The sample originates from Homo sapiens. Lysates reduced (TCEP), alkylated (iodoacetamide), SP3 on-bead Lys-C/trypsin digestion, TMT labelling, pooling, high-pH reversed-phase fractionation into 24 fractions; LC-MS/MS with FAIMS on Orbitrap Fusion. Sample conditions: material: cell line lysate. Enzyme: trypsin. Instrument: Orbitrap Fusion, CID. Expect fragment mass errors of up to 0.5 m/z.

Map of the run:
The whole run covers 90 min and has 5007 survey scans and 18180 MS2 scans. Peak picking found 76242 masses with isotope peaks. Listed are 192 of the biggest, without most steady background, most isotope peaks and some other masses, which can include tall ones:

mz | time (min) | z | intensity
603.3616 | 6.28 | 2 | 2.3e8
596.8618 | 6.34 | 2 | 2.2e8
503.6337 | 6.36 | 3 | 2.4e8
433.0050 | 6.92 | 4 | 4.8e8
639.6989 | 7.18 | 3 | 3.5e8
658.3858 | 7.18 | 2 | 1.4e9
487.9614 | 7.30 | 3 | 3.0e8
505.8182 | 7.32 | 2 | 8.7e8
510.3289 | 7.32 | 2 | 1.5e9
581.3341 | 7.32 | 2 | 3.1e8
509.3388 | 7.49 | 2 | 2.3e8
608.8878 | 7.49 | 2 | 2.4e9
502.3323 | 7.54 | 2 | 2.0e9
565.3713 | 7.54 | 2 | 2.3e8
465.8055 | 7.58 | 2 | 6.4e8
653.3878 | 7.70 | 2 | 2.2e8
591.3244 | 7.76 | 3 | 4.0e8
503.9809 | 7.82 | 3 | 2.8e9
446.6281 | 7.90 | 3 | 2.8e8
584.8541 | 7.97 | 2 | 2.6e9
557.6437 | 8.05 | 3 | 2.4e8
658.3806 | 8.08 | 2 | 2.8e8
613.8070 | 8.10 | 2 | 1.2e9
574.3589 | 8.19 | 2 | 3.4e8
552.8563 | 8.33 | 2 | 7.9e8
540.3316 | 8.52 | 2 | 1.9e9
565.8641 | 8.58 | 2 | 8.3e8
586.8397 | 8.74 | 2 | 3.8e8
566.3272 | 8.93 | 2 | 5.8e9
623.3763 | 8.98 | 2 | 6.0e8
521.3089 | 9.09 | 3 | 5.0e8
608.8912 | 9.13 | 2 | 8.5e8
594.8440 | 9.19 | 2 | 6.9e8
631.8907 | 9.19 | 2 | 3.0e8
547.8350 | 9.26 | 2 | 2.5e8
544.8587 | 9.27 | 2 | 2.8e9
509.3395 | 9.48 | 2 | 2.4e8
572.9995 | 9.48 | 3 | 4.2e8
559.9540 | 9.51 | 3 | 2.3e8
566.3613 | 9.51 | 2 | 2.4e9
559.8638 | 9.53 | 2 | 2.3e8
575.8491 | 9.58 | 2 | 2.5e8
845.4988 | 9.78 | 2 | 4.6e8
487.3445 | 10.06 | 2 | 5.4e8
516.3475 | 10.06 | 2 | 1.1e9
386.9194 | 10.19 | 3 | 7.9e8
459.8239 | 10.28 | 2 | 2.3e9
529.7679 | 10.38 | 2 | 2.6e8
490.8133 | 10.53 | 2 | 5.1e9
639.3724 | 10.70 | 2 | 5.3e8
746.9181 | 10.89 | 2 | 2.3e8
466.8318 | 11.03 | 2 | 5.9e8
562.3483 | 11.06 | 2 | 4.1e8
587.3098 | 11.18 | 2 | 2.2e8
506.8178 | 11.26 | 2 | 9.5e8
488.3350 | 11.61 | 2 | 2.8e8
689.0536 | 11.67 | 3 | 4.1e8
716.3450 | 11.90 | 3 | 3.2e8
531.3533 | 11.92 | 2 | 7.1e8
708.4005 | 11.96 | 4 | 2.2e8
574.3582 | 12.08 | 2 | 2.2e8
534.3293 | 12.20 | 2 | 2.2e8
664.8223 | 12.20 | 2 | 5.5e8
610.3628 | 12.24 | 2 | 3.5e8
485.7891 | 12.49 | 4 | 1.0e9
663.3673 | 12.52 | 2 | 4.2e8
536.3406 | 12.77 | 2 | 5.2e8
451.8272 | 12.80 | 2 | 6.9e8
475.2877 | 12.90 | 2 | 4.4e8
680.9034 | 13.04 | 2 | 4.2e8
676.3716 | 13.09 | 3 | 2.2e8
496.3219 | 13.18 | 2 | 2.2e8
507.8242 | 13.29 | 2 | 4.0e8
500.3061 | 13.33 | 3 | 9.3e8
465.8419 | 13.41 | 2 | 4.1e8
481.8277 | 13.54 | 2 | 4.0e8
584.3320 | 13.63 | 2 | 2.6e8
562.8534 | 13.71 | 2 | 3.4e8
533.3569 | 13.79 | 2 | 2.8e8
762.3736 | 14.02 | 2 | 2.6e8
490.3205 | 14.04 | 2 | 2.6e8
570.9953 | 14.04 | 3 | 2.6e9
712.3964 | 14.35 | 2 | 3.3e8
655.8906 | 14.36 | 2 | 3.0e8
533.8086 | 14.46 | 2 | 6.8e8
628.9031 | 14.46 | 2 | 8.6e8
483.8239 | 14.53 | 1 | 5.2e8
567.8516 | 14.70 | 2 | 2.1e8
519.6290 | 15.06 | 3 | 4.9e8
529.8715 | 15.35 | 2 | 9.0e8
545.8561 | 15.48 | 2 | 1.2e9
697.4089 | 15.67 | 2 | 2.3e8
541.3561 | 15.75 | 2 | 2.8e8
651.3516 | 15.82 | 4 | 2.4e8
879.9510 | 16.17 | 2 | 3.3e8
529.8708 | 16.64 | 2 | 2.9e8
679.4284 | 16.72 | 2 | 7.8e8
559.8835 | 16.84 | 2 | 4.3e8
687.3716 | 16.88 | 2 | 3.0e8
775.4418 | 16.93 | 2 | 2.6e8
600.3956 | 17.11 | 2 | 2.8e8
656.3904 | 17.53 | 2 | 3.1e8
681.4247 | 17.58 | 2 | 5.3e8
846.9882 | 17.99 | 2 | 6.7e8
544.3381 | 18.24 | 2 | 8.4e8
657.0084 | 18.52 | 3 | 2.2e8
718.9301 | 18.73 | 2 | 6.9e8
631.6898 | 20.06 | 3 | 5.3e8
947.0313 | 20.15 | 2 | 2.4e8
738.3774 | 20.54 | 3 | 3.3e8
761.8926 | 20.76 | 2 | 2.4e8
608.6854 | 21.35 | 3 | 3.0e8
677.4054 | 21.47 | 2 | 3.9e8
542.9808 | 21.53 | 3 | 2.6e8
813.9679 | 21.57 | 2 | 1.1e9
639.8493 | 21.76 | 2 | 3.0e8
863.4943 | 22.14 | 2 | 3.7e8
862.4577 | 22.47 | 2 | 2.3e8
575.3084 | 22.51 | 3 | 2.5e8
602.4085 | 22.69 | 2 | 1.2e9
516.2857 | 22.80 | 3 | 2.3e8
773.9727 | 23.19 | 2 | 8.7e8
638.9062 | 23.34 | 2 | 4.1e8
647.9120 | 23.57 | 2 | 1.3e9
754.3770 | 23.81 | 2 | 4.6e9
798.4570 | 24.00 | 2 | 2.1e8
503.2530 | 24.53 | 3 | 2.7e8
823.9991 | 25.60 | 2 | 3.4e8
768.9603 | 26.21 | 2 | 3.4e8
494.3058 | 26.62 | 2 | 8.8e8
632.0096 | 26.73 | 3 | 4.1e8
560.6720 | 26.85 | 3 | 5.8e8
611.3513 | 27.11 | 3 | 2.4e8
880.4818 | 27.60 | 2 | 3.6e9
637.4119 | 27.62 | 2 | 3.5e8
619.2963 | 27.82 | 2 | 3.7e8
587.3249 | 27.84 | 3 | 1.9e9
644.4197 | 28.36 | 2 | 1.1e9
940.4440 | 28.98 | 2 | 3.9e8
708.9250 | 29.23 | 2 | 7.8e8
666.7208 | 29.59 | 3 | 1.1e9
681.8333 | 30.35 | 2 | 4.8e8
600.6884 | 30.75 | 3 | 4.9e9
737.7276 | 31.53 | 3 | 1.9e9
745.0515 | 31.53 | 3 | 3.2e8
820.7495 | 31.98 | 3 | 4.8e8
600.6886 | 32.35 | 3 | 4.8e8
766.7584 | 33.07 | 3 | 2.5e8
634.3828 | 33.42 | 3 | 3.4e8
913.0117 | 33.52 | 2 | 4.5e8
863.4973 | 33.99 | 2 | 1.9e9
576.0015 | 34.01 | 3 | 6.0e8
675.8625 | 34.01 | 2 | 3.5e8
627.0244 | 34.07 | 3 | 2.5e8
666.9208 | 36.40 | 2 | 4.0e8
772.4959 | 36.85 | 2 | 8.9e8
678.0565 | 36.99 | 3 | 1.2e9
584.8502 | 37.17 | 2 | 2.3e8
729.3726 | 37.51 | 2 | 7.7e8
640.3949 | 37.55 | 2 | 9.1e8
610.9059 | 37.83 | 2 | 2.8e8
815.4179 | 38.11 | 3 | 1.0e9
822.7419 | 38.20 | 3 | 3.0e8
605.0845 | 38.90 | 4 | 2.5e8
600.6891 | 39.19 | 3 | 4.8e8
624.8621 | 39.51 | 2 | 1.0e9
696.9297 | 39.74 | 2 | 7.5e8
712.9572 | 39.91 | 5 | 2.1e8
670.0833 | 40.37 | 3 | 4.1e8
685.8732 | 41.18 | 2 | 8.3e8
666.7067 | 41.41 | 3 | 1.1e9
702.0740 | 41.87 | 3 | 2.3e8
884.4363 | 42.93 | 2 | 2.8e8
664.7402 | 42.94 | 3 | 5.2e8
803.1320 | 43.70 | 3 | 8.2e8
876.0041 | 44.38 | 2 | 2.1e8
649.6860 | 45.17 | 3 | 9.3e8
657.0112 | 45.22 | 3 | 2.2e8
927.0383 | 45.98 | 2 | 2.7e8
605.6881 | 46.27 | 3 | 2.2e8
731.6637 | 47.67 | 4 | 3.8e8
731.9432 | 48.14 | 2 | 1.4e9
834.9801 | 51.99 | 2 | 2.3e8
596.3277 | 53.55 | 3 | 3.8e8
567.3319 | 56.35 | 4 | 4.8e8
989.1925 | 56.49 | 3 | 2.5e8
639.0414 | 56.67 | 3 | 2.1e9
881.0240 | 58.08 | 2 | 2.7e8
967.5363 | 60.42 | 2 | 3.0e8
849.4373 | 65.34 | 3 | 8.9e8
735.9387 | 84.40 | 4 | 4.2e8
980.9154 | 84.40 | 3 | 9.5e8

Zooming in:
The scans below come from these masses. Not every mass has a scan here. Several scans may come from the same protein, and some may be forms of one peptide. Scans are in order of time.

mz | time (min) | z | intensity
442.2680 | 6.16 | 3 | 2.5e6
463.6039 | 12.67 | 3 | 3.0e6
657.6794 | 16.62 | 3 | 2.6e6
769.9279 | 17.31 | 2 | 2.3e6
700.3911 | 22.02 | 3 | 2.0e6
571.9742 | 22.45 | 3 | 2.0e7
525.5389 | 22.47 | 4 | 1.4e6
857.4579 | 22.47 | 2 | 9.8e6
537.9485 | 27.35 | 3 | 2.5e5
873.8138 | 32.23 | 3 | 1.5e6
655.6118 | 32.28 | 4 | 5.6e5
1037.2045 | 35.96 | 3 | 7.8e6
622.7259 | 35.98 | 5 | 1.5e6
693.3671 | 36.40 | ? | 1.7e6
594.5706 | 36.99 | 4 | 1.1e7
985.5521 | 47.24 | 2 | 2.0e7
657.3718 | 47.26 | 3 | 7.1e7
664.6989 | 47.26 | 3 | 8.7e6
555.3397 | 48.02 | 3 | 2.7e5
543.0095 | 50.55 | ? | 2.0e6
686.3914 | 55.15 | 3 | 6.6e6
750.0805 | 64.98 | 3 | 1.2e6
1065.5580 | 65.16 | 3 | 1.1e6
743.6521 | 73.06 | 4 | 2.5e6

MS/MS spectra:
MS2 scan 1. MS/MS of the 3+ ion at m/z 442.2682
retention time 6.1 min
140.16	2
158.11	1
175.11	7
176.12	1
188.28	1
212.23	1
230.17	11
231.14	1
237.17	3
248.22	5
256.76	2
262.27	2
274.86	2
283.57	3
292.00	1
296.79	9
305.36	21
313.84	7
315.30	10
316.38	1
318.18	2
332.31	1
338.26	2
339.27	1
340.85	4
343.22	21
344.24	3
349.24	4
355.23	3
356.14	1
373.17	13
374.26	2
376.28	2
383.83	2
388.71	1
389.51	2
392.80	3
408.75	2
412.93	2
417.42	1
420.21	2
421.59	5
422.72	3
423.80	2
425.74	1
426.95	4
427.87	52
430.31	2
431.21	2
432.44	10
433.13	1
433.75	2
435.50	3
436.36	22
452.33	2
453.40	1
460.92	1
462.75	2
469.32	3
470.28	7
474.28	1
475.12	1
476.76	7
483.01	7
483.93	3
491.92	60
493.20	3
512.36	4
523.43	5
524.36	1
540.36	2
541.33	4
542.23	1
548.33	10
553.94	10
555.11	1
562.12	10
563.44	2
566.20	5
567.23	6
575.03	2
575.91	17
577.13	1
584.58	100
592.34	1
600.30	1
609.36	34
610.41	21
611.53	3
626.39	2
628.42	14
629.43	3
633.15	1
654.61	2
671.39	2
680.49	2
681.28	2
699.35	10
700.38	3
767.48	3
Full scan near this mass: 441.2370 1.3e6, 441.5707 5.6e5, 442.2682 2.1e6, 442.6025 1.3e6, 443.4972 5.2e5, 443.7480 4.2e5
Hits:
* (tmt)-LPTSAPRPTR: 99%
From: Cytoskeleton-associated protein 5 (CKAP5, Q14008)
Annotated peaks: 175.11 [y1], 313.84 [y5²⁺], 315.30 [a1], 343.22 [b1], 349.24 [y6²⁺], 355.23 [y3-H2O], 373.17 [y3], 374.26 [y3 isotope], 392.80 [y7²⁺], 436.36 [p-H2O³⁺], 476.76 [b7²⁺], 491.92 [y9²⁺], 541.33 [b3], 542.23 [b3 isotope], 575.91 [b9²⁺], 609.36 [y5-NH3], 628.42 [b4], 629.43 [b4 isotope], 699.35 [b5], 700.38 [b5 isotope]

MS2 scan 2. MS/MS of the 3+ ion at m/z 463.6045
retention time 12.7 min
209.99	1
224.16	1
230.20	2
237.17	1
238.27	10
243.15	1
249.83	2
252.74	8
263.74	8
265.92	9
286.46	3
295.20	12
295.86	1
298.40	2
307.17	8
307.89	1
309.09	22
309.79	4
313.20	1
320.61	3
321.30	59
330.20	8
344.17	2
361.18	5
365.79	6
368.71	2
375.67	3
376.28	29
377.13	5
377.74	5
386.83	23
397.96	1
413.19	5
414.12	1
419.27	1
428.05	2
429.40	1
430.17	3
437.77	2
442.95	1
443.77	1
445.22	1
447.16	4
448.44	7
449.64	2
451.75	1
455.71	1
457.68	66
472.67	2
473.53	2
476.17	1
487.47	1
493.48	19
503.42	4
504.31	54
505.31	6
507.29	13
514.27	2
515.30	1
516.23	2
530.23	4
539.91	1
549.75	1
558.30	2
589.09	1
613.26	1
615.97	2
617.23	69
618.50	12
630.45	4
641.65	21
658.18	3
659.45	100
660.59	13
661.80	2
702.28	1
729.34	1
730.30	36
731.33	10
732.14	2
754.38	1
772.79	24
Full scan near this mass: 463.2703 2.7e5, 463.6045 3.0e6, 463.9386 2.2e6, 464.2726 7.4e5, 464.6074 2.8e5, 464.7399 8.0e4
Hits:
* (tmt)-NC(cam)LLET(-h2o)AK(tmt): 90%
From: Rho-associated protein kinase 2 (ROCK2, O75116)
Annotated peaks: 265.92 [y3²⁺], 321.30 [y4-H2O²⁺], 330.20 [y4²⁺], 365.79 [b4²⁺], 376.28 [y1], 377.13 [y1 isotope], 386.83 [y5²⁺], 457.68 [p-H2O³⁺], 504.31 [b2], 505.31 [b2 isotope], 507.29 [b7²⁺], 530.23 [y3], 617.23 [b3], 659.45 [y4], 660.59 [y4 isotope], 730.30 [b4], 731.33 [b4 isotope]

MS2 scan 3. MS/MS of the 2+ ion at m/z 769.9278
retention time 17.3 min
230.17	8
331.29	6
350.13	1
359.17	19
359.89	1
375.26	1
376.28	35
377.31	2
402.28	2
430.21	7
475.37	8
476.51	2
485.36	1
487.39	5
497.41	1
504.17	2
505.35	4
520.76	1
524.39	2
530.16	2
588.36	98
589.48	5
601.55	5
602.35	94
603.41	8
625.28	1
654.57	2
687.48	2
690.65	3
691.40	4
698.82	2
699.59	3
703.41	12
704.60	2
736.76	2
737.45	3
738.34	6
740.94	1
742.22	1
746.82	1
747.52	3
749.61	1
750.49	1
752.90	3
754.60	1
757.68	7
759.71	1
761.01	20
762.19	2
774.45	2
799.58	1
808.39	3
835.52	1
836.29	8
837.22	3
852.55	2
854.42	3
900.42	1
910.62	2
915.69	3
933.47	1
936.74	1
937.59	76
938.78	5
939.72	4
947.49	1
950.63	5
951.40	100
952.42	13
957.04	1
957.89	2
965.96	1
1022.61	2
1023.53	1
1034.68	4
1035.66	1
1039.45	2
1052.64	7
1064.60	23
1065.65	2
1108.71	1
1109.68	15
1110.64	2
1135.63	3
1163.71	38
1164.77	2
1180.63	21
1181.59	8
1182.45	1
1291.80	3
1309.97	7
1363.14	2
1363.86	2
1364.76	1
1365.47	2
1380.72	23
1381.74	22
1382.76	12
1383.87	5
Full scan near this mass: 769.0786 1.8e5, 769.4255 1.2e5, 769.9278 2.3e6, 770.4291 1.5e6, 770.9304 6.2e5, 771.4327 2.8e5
Hits:
* (tmt)-EAGDYADLVK(tmt): 99%
From: Cytoskeleton-associated protein 5 (CKAP5, Q14008)
Annotated peaks: 331.29 [a1], 359.17 [b1], 376.28 [y1], 377.31 [y1 isotope], 402.28 [a2], 430.21 [b2], 475.37 [y2], 476.51 [y2 isotope], 487.39 [b3], 588.36 [y3], 589.48 [y3 isotope], 602.35 [b4], 603.41 [b4 isotope], 703.41 [y4], 704.60 [y4 isotope], 737.45 [a5], 761.01 [p-H2O²⁺], 774.45 [y5], 808.39 [a6], 836.29 [b6], 837.22 [b6 isotope], 937.59 [y6], 938.78 [y6 isotope], 951.40 [b7], 952.42 [b7 isotope], 1034.68 [y7-H2O], 1035.66 [y7-H2O isotope], 1052.64 [y7], 1064.60 [b8], 1065.65 [b8 isotope], 1109.68 [y8], 1110.64 [y8 isotope], 1135.63 [a9], 1163.71 [b9], 1164.77 [b9 isotope], 1180.63 [y9], 1181.59 [y9 isotope]

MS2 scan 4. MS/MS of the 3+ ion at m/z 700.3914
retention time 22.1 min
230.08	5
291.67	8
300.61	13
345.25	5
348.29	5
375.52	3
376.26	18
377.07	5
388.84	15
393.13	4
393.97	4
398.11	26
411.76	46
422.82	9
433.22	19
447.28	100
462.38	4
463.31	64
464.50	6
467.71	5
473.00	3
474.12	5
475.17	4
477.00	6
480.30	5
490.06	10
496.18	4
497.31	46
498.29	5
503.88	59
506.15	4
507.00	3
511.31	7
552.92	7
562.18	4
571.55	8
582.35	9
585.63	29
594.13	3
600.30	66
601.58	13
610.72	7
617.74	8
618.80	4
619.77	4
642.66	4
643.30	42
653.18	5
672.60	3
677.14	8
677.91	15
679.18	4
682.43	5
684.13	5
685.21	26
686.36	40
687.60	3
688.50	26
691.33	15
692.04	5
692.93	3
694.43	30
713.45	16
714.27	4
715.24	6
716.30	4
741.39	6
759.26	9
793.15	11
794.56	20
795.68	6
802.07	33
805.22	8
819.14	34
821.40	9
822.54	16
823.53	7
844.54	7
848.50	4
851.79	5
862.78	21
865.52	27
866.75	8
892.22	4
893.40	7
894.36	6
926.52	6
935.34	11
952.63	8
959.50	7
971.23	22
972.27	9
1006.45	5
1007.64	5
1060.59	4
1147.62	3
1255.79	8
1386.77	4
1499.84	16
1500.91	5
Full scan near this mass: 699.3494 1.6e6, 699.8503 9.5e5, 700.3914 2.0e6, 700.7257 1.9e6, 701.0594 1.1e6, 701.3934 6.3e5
Hits:
* (tmt)-PAVPTVASSTDMLHSK(tmt): 99%
From: Cytoskeleton-associated protein 5 (CKAP5, Q14008)
Annotated peaks: 300.61 [y3²⁺], 376.26 [y1], 377.07 [y1 isotope], 422.82 [y5²⁺], 433.22 [b7²⁺], 463.31 [y2], 464.50 [y2 isotope], 497.31 [b3], 498.29 [b3 isotope], 511.31 [b9-H2O²⁺], 582.35 [y3-H2O], 600.30 [y3], 617.74 [y9²⁺], 713.45 [y4], 714.27 [y4 isotope], 741.39 [b13-H2O²⁺], 793.15 [y13-H2O²⁺], 794.56 [b6], 795.68 [b6 isotope], 802.07 [y13²⁺], 819.14 [b14²⁺], 844.54 [y5], 862.78 [b15²⁺], 865.52 [b7], 952.63 [b8], 959.50 [y6], 1060.59 [y7], 1147.62 [y8], 1255.79 [b11], 1386.77 [b12], 1499.84 [b13], 1500.91 [b13 isotope]

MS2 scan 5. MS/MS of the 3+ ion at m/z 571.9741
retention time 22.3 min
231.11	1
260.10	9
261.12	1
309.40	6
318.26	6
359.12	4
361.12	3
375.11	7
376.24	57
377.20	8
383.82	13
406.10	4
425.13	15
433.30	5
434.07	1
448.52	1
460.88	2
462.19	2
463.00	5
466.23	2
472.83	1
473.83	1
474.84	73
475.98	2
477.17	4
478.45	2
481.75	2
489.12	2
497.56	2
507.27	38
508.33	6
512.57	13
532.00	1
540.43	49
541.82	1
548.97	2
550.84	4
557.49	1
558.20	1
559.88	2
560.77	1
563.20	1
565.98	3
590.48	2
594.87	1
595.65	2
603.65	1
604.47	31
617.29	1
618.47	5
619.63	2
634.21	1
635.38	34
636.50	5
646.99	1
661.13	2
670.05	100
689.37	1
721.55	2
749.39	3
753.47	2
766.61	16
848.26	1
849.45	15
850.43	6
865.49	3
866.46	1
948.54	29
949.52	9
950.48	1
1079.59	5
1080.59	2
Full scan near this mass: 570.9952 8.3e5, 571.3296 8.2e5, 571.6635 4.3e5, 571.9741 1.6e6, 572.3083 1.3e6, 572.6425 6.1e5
Hits:
* (tmt)-ETNFQVMQMK(tmt): 99%
From: Cytoskeleton-associated protein 5 (CKAP5, Q14008)
Annotated peaks: 318.26 [y3²⁺], 376.24 [y1], 377.20 [y1 isotope], 383.82 [y4²⁺], 425.13 [b5²⁺], 433.30 [y5²⁺], 474.84 [b6²⁺], 507.27 [y2], 508.33 [y2 isotope], 540.43 [b7²⁺], 604.47 [b8²⁺], 635.38 [y3], 636.50 [y3 isotope], 670.05 [b9²⁺], 749.39 [y4-NH3], 766.61 [y4], 849.45 [b5], 850.43 [b5 isotope], 865.49 [y5], 866.46 [y5 isotope], 948.54 [b6], 949.52 [b6 isotope], 1079.59 [b7], 1080.59 [b7 isotope]

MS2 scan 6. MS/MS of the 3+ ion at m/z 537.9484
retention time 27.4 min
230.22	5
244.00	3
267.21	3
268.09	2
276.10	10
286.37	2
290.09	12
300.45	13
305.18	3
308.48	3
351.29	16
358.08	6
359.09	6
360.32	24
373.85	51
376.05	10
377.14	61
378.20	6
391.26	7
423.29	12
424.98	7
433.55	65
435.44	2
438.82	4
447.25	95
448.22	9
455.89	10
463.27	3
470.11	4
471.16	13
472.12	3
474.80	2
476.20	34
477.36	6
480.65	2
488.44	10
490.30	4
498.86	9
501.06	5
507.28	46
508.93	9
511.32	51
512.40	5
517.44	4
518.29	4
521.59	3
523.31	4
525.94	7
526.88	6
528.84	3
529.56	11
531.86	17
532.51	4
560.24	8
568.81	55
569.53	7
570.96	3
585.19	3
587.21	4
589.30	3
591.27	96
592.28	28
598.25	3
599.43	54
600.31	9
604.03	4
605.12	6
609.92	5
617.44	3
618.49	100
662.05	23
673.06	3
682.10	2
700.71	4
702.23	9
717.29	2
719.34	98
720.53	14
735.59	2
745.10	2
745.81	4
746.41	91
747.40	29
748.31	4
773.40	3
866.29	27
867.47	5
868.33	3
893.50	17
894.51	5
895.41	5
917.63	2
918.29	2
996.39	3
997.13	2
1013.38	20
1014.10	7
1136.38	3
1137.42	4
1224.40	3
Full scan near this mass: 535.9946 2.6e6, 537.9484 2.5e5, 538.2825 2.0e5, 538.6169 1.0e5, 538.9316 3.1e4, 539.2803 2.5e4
Hits:
* (tmt)-QLQFFQDVSDR: 99%
From: Serine/threonine-protein kinase/endoribonuclease IRE1 (ERN1, O75460)
Annotated peaks: 290.09 [y2], 351.29 [y6-H2O²⁺], 360.32 [y6²⁺], 373.85 [b4²⁺], 377.14 [y3], 378.20 [y3 isotope], 433.55 [y7²⁺], 447.25 [b5²⁺], 471.16 [b2], 472.12 [b2 isotope], 476.20 [y4], 477.36 [y4 isotope], 507.28 [y8²⁺], 511.32 [b6²⁺], 560.24 [b7-H2O²⁺ or b7-NH3²⁺], 568.81 [b7²⁺], 591.27 [y5], 592.28 [y5 isotope], 599.43 [b3], 600.31 [b3 isotope], 618.49 [b8²⁺], 662.05 [b9²⁺], 702.23 [y6-NH3], 719.34 [y6 or b10²⁺], 746.41 [b4], 747.40 [b4 isotope], 866.29 [y7], 867.47 [y7 isotope], 893.50 [b5], 894.51 [b5 isotope], 1013.38 [y8]

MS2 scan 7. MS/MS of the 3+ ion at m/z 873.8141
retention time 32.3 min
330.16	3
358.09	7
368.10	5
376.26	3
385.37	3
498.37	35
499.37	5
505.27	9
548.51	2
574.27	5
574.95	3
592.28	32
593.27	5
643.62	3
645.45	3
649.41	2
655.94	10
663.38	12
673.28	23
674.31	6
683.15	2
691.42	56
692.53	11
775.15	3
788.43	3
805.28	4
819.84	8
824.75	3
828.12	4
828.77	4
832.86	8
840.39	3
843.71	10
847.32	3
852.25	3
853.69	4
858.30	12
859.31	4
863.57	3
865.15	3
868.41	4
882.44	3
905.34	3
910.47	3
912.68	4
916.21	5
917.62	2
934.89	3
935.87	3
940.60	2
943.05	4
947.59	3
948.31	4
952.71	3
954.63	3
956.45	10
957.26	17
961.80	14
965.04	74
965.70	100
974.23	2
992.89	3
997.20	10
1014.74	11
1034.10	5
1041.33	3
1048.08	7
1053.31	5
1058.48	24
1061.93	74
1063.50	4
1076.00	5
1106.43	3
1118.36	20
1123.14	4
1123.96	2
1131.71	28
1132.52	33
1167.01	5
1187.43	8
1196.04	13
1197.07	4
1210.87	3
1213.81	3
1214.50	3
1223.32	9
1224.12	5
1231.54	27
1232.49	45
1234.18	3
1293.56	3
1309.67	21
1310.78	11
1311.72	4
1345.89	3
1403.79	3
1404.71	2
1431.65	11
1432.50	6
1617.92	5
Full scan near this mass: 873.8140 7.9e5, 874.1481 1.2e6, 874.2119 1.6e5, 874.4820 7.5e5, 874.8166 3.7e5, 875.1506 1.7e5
Hits:
* (tmt)-QFSVPPAPTRPSC(cam)PAVAEIPLR: 99%
From: Kinesin-like protein KIF2C (KIF2C, Q99661)
Annotated peaks: 330.16 [a1], 385.37 [y3], 498.37 [y4], 499.37 [y4 isotope], 505.27 [b2], 592.28 [b3], 593.27 [b3 isotope], 663.38 [a4], 691.42 [b4], 692.53 [b4 isotope], 788.43 [b5], 828.12 [b13²⁺], 947.59 [y9-H2O], 961.80 [b16²⁺], 965.04 [y18²⁺], 965.70 [y9], 997.20 [b17²⁺], 1014.74 [y19²⁺], 1058.48 [y20²⁺], 1061.93 [b18²⁺], 1118.36 [b19²⁺], 1131.71 [y21²⁺], 1223.32 [b21²⁺], 1309.67 [y12]

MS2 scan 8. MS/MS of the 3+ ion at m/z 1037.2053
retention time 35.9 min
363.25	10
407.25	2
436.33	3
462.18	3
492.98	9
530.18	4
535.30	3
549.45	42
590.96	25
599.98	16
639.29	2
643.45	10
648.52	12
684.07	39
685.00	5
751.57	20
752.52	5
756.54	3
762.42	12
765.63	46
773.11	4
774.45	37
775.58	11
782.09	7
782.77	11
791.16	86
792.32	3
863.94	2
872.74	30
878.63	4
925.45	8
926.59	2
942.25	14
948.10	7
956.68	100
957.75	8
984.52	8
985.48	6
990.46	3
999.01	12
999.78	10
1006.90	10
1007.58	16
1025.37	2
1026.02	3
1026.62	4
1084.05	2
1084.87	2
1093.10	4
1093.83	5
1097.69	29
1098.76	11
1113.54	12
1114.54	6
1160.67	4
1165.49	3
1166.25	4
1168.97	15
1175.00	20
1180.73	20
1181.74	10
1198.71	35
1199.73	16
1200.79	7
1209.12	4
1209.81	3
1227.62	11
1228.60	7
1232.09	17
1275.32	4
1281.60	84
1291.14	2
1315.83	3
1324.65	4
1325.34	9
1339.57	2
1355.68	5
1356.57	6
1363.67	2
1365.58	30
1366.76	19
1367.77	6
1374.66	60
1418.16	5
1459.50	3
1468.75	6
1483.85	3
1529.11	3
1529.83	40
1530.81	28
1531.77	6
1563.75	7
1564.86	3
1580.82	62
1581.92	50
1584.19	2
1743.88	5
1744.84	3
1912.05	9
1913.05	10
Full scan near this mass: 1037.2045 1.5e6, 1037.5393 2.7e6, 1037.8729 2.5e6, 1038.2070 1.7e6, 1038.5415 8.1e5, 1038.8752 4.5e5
Hits:
* (tmt)-YHLMPIITPAYPQQNSTYNVSVSTR: 99%
From: Poly(A) polymerase alpha (PAPOLA, P51003)
Annotated peaks: 363.25 [y3], 436.33 [b5²⁺], 462.18 [y4], 492.98 [b6²⁺], 530.18 [b2], 549.45 [y5 or b7²⁺], 599.98 [b8²⁺], 643.45 [b3], 648.52 [b9²⁺ or y6], 684.07 [b10²⁺], 762.42 [y7], 765.63 [b11²⁺], 774.45 [b4], 775.58 [b4 isotope], 791.16 [y14²⁺], 872.74 [y15²⁺], 925.45 [y8], 926.59 [y8 isotope], 942.25 [b14²⁺], 956.68 [y17²⁺], 984.52 [b6], 985.48 [b6 isotope], 999.01 [b15²⁺], 1006.90 [y18²⁺], 1026.62 [y9], 1084.05 [b17-H2O²⁺], 1093.10 [b17²⁺], 1097.69 [b7], 1098.76 [b7 isotope], 1113.54 [y10], 1114.54 [y10 isotope], 1168.97 [y21²⁺], 1175.00 [b18²⁺], 1180.73 [b8-H2O], 1181.74 [b8-H2O isotope], 1198.71 [b8], 1199.73 [b8 isotope], 1227.62 [y11], 1228.60 [y11 isotope], 1232.09 [b19²⁺], 1281.60 [b20²⁺], 1315.83 [b21-H2O²⁺], 1324.65 [b21²⁺], 1355.68 [y12], 1374.66 [b22²⁺], 1483.85 [y13], 1529.83 [b11], 1530.81 [b11 isotope], 1563.75 [y14-NH3], 1564.86 [y14-NH3 isotope], 1580.82 [y14], 1581.92 [y14 isotope], 1743.88 [y15], 1744.84 [y15 isotope], 1912.05 [y17], 1913.05 [y17 isotope]

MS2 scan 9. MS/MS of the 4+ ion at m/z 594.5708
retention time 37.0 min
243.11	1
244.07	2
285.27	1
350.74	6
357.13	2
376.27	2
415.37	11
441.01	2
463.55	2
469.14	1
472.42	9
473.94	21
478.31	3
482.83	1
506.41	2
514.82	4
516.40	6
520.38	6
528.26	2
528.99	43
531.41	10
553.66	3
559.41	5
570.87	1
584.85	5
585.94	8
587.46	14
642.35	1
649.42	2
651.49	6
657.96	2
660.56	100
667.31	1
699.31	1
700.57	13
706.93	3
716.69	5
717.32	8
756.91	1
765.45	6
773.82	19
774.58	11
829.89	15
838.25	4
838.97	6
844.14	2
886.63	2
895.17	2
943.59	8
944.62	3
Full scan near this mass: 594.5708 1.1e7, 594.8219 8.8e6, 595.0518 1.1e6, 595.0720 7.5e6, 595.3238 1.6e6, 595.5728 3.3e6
Hits:
* (tmt)-AGTQIENIEEDFRD(-h2o)GLK(tmt): 45%
* (tmt)-AGTQIENIEED(-h2o)FRDGLK(tmt): 35%
From: Alpha-actinin-1 (ACTN1, P12814), if the peptide is right
Annotated peaks for the leading candidate: 376.27 [y1], 415.37 [b6²⁺], 473.94 [y6²⁺], 528.99 [b8²⁺], 531.41 [y7²⁺], 587.46 [b4], 651.49 [y9-H2O²⁺], 657.96 [b10²⁺], 660.56 [y9²⁺], 700.57 [b5], 717.32 [y10²⁺], 773.82 [y11²⁺], 895.17 [y13²⁺], 943.59 [b7], 944.62 [b7 isotope]

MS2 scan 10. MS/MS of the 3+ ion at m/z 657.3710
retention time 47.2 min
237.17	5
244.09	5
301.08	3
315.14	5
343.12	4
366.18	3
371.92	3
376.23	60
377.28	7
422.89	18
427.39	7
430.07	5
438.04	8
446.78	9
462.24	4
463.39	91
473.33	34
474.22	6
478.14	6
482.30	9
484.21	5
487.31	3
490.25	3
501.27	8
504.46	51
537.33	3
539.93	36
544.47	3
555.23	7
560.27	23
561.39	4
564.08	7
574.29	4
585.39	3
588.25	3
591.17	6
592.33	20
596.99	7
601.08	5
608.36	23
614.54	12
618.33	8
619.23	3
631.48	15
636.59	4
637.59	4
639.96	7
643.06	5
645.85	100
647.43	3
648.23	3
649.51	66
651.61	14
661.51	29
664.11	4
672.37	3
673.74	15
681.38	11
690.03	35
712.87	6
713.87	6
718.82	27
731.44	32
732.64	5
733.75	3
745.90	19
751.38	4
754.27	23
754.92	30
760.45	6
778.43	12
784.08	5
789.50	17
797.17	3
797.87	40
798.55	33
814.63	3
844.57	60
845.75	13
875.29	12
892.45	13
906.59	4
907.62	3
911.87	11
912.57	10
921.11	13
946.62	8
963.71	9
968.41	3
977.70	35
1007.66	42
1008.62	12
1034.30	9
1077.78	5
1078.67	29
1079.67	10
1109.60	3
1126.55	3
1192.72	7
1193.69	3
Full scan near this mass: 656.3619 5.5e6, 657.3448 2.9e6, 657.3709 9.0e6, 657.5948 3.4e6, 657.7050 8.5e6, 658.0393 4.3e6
Hits:
* (tmt)-IFQILYANEGESK(tmt): 99%
From: Rho-associated protein kinase 2 (ROCK2, O75116)
Annotated peaks: 376.23 [y1], 377.28 [y1 isotope], 422.89 [b5²⁺], 446.78 [y6²⁺], 463.39 [y2], 482.30 [y7²⁺], 490.25 [b2], 504.46 [b6²⁺], 539.93 [b7²⁺], 592.33 [y3], 618.33 [b3], 619.23 [b3 isotope], 631.48 [y4-H2O], 649.51 [y4], 651.61 [p-H2O³⁺], 661.51 [b9²⁺], 690.03 [b10²⁺], 731.44 [b4], 754.27 [b11²⁺], 760.45 [y5-H2O], 778.43 [y5], 797.87 [b12²⁺], 814.63 [y12²⁺], 844.57 [b5], 845.75 [b5 isotope], 892.45 [y6], 1007.66 [b6], 1008.62 [b6 isotope], 1078.67 [b7], 1079.67 [b7 isotope], 1126.55 [y8], 1192.72 [b8], 1193.69 [b8 isotope]

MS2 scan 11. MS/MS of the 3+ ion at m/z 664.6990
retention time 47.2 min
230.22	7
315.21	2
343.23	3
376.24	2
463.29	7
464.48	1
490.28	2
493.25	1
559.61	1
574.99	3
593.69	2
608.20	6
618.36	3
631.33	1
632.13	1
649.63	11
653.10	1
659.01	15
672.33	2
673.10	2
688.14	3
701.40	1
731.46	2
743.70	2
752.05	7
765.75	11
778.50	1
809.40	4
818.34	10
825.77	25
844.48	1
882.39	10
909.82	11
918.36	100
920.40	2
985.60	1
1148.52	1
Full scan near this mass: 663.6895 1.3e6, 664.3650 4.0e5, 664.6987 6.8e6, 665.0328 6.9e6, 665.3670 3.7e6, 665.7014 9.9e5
Compared with scan 10, the neutral mass is about 21.98 Da heavier. Recurring here: that scan's b2, b3, b4, b5, y1 and y2. Moved by the same mass, divided by the ion's charge: scan 10's b11²⁺ to 765.75, y8 to 1148.52, y12²⁺ to 825.77.
Hits:
* (tmt)-IFQILYANEGESK(tmt) plus a sodium ion in place of a proton (+21.982 Da), site not determined: 90%
From: Rho-associated protein kinase 2 (ROCK2, O75116)
Annotated peaks: 315.21 [a1], 343.23 [b1], 376.24 [y1], 463.29 [y2], 464.48 [y2 isotope], 490.28 [b2], 574.99 [y8²⁺], 618.36 [b3], 659.01 [p-H2O³⁺], 688.14 [y10²⁺], 731.46 [b4], 752.05 [y11²⁺], 765.75 [b11²⁺], 809.40 [b12²⁺], 825.77 [y12²⁺], 844.48 [b5], 1148.52 [y8]

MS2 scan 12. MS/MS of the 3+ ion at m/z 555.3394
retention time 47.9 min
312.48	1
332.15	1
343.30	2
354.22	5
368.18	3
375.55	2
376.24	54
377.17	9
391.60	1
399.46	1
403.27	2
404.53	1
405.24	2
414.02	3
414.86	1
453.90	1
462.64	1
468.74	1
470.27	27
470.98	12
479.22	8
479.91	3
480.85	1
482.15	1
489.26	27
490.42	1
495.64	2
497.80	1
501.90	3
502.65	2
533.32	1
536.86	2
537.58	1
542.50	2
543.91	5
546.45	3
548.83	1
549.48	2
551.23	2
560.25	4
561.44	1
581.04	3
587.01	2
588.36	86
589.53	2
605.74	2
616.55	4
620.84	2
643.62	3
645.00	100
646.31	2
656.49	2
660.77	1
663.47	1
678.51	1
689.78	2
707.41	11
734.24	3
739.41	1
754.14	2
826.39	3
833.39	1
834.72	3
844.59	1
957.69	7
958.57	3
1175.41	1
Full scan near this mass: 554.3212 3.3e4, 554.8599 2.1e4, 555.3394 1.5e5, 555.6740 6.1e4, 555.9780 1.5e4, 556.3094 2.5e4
Hits:
* (tmt)-LPDTTSIFALK(tmt): 99%
From: Cyclin-dependent kinase 16 (CDK16, Q00536)
Annotated peaks: 354.22 [y4²⁺], 376.24 [y1], 377.17 [y1 isotope], 470.27 [b7-H2O²⁺], 479.22 [b7²⁺], 489.26 [y2], 490.42 [y2 isotope], 543.91 [b8-H2O²⁺], 546.45 [y8-H2O²⁺], 560.25 [y3], 561.44 [y3 isotope], 588.36 [b9²⁺], 645.00 [b10²⁺], 707.41 [y4], 826.39 [b6-H2O]

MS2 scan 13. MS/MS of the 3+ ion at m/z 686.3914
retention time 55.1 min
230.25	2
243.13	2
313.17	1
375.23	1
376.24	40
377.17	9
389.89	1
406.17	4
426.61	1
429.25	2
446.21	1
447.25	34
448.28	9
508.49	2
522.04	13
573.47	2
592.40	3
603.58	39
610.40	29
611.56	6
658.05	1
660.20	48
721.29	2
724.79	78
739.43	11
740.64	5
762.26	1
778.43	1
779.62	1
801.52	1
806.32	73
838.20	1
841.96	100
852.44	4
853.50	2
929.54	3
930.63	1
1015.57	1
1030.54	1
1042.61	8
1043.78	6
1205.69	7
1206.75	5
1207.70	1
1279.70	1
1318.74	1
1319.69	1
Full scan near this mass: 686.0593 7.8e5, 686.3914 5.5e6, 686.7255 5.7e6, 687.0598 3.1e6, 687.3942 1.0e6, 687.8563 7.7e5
Hits:
* (tmt)-LETIDQLYLEYAK(tmt): 99%
From: Alpha-actinin-1 (ACTN1, P12814)
Annotated peaks: 376.24 [y1], 377.17 [y1 isotope], 447.25 [y2], 448.28 [y2 isotope], 508.49 [y6²⁺], 522.04 [b7²⁺], 592.40 [y3-H2O], 603.58 [b8²⁺], 610.40 [y3], 611.56 [y3 isotope], 660.20 [b9²⁺], 724.79 [b10²⁺], 739.43 [y4], 801.52 [b5], 806.32 [b11²⁺], 852.44 [y5], 853.50 [y5 isotope], 929.54 [b6], 930.63 [b6 isotope], 1015.57 [y6], 1042.61 [b7], 1043.78 [b7 isotope], 1205.69 [b8], 1206.75 [b8 isotope], 1318.74 [b9], 1319.69 [b9 isotope]

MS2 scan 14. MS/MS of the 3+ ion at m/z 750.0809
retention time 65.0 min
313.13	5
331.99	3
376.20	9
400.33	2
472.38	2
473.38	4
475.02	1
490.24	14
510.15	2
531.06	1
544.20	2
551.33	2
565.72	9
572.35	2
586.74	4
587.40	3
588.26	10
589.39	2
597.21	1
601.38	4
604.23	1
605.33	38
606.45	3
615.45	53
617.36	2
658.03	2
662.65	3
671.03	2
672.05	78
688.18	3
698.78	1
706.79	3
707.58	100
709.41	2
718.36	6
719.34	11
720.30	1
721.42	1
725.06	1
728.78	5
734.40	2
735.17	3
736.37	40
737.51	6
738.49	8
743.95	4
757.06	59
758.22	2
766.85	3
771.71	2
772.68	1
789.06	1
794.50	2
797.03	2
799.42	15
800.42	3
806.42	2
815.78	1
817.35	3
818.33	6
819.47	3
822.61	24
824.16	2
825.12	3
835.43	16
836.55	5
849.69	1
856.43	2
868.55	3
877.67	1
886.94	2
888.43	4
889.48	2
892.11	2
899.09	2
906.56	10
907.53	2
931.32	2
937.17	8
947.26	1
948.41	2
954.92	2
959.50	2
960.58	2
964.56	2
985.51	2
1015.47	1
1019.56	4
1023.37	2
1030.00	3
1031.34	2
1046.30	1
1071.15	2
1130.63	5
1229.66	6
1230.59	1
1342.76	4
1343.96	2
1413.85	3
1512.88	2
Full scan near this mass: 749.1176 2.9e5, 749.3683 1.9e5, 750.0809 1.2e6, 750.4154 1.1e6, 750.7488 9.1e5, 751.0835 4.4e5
Hits:
* (tmt)-TLQNISEDVLAVMDNK(tmt): 99%
From: Cytoskeleton-associated protein 5 (CKAP5, Q14008)
Annotated peaks: 376.20 [y1], 490.24 [y2], 565.72 [b8²⁺], 587.40 [y3-H2O], 588.26 [y3-NH3], 589.39 [y3-NH3 isotope], 605.33 [y3], 615.45 [b9²⁺], 672.05 [b10²⁺], 707.58 [b11²⁺], 718.36 [y4-H2O], 719.34 [y4-NH3], 720.30 [y4-NH3 isotope], 736.37 [y4], 737.51 [y4 isotope], 757.06 [b12²⁺], 799.42 [b5], 800.42 [b5 isotope], 817.35 [y5-H2O], 818.33 [y5-NH3], 819.47 [y5-NH3 isotope], 822.61 [b13²⁺], 835.43 [y5], 836.55 [y5 isotope], 868.55 [b6-H2O], 888.43 [y6-H2O], 889.48 [y6-H2O isotope], 906.56 [y6], 907.53 [y6 isotope], 937.17 [b15²⁺], 1019.56 [y7], 1130.63 [b8], 1229.66 [b9], 1230.59 [b9 isotope], 1342.76 [b10], 1413.85 [b11]

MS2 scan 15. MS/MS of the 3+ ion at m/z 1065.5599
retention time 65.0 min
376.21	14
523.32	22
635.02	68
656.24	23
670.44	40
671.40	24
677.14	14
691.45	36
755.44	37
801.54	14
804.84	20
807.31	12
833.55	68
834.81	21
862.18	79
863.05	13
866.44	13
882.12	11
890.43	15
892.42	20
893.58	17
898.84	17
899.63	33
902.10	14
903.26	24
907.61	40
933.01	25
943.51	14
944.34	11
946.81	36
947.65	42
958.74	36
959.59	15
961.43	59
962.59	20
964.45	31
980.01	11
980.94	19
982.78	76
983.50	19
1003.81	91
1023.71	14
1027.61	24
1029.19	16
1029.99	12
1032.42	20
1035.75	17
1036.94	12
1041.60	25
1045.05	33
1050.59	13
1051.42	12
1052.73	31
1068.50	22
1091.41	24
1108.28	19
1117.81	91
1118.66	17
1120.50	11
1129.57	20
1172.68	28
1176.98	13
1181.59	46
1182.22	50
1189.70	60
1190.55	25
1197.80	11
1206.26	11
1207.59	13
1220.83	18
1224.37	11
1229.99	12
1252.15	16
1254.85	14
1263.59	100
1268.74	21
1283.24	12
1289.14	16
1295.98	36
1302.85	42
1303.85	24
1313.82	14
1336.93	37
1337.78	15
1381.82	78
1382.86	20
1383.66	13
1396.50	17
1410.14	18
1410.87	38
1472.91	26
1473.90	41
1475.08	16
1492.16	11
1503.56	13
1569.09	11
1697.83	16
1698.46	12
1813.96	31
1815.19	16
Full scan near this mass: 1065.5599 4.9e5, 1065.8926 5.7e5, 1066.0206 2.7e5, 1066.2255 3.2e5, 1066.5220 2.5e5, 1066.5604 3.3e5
Hits:
* (tmt)-IQNAVHC(cam)TDLPEDGLLEVQYFFK(tmt): 99%
From: Nucleoside diphosphate kinase homolog 7 (NME7, Q9Y5B8)
Annotated peaks: 376.21 [y1], 523.32 [y2], 635.02 [b9²⁺], 656.24 [b4], 670.44 [y3], 691.45 [b10²⁺], 755.44 [b5], 804.84 [b12²⁺], 833.55 [y4], 862.18 [b13²⁺], 890.43 [b14²⁺], 892.42 [b6], 907.61 [y13²⁺], 943.51 [y5-H2O], 946.81 [b15²⁺], 961.43 [y5], 962.59 [y5 isotope], 964.45 [y14²⁺], 1003.81 [b16²⁺], 1052.73 [b7], 1068.50 [b17²⁺], 1117.81 [b18²⁺], 1172.68 [y7-NH3 or b19-H2O²⁺], 1181.59 [b19²⁺], 1189.70 [y7], 1190.55 [y7 isotope], 1220.83 [y18²⁺], 1263.59 [b20²⁺], 1268.74 [b9], 1302.85 [y8], 1303.85 [y8 isotope], 1336.93 [b21²⁺], 1381.82 [b10], 1382.86 [b10 isotope], 1410.14 [b22²⁺], 1472.91 [y10], 1813.96 [y13]

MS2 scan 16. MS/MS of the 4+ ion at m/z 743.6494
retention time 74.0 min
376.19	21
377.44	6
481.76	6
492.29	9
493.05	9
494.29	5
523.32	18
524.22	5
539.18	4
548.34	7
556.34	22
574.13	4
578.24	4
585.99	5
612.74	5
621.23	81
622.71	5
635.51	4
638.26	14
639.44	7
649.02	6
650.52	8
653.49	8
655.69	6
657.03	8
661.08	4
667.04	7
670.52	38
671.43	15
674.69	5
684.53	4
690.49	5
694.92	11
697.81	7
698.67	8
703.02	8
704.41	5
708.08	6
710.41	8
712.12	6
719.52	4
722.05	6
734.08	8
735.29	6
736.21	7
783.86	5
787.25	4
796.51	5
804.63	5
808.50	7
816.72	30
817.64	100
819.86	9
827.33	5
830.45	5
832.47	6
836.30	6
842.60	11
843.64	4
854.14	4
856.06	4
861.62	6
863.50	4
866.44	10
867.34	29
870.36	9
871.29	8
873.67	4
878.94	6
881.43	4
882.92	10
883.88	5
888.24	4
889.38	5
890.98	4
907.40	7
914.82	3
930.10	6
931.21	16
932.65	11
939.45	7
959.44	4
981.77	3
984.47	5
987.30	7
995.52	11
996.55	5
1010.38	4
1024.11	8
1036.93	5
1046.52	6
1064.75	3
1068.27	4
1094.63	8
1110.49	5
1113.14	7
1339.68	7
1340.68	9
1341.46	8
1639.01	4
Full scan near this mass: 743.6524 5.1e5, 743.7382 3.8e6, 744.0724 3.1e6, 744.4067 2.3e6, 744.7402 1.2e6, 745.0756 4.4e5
Hits:
* (tmt)-TNFDYLQEVPILTLDVNEDFK(tmt): 99%
From: Deoxycytidine kinase (DCK, P27707)
Annotated peaks: 376.19 [y1], 492.29 [b6²⁺], 523.32 [y2], 524.22 [y2 isotope], 556.34 [b7²⁺], 621.23 [y3-NH3 or b8²⁺], 638.26 [y3], 639.44 [y3 isotope], 670.52 [b9²⁺], 816.72 [y12²⁺], 866.44 [y13²⁺], 870.36 [b5], 881.43 [y5], 882.92 [b13²⁺], 931.21 [y14²⁺], 995.52 [y15²⁺], 1339.68 [b9]

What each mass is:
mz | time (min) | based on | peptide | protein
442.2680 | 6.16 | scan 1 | (tmt)-LPTSAPRPTR | CKAP5
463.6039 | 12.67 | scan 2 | (tmt)-NC(cam)LLET(-h2o)AK(tmt) | ROCK2
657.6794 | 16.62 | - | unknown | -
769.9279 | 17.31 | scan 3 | (tmt)-EAGDYADLVK(tmt) | CKAP5
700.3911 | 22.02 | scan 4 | (tmt)-PAVPTVASSTDMLHSK(tmt) | CKAP5
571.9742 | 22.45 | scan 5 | (tmt)-ETNFQVMQMK(tmt) | CKAP5
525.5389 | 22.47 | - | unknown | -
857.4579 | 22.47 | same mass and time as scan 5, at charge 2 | (tmt)-ETNFQVMQMK(tmt) | CKAP5
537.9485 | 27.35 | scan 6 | (tmt)-QLQFFQDVSDR | ERN1
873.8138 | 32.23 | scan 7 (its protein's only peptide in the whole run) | (tmt)-QFSVPPAPTRPSC(cam)PAVAEIPLR | KIF2C (rests on one peptide)
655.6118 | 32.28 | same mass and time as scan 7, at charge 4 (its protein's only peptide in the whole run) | (tmt)-QFSVPPAPTRPSC(cam)PAVAEIPLR | KIF2C (rests on one peptide)
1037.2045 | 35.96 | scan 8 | (tmt)-YHLMPIITPAYPQQNSTYNVSVSTR | PAPOLA
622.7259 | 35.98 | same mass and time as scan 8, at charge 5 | (tmt)-YHLMPIITPAYPQQNSTYNVSVSTR | PAPOLA
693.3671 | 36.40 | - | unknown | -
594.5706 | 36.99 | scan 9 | (tmt)-AGTQIENIEEDFRD(-h2o)GLK(tmt) (only a guess) | ACTN1, if the peptide is right
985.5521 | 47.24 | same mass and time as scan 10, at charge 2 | (tmt)-IFQILYANEGESK(tmt) | ROCK2
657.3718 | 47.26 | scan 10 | (tmt)-IFQILYANEGESK(tmt) | ROCK2
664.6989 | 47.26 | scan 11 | (tmt)-IFQILYANEGESK(tmt) with a sodium ion in place of a proton (+21.982 Da); the site is not settled | ROCK2
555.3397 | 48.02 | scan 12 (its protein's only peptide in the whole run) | (tmt)-LPDTTSIFALK(tmt) | CDK16 (rests on one peptide)
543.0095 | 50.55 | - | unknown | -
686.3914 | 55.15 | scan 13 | (tmt)-LETIDQLYLEYAK(tmt) | ACTN1
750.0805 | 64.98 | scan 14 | (tmt)-TLQNISEDVLAVMDNK(tmt) | CKAP5
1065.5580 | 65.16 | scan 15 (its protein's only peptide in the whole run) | (tmt)-IQNAVHC(cam)TDLPEDGLLEVQYFFK(tmt) | NME7 (rests on one peptide)
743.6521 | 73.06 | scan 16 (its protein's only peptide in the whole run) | (tmt)-TNFDYLQEVPILTLDVNEDFK(tmt) | DCK (rests on one peptide)

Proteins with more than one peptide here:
- Scans 1, 3, 4, 5 and 14: 5 peptides of Cytoskeleton-associated protein 5 (CKAP5, Q14008). These scans cover residues 221-230, 313-322, 393-408, 652-661 and 1966-1981 of its 2032 residues.
- Scans 2, 10 and 11: 2 peptides of Rho-associated protein kinase 2 (ROCK2, O75116). These scans cover residues 606-613 and 1227-1239 of its 1388 residues.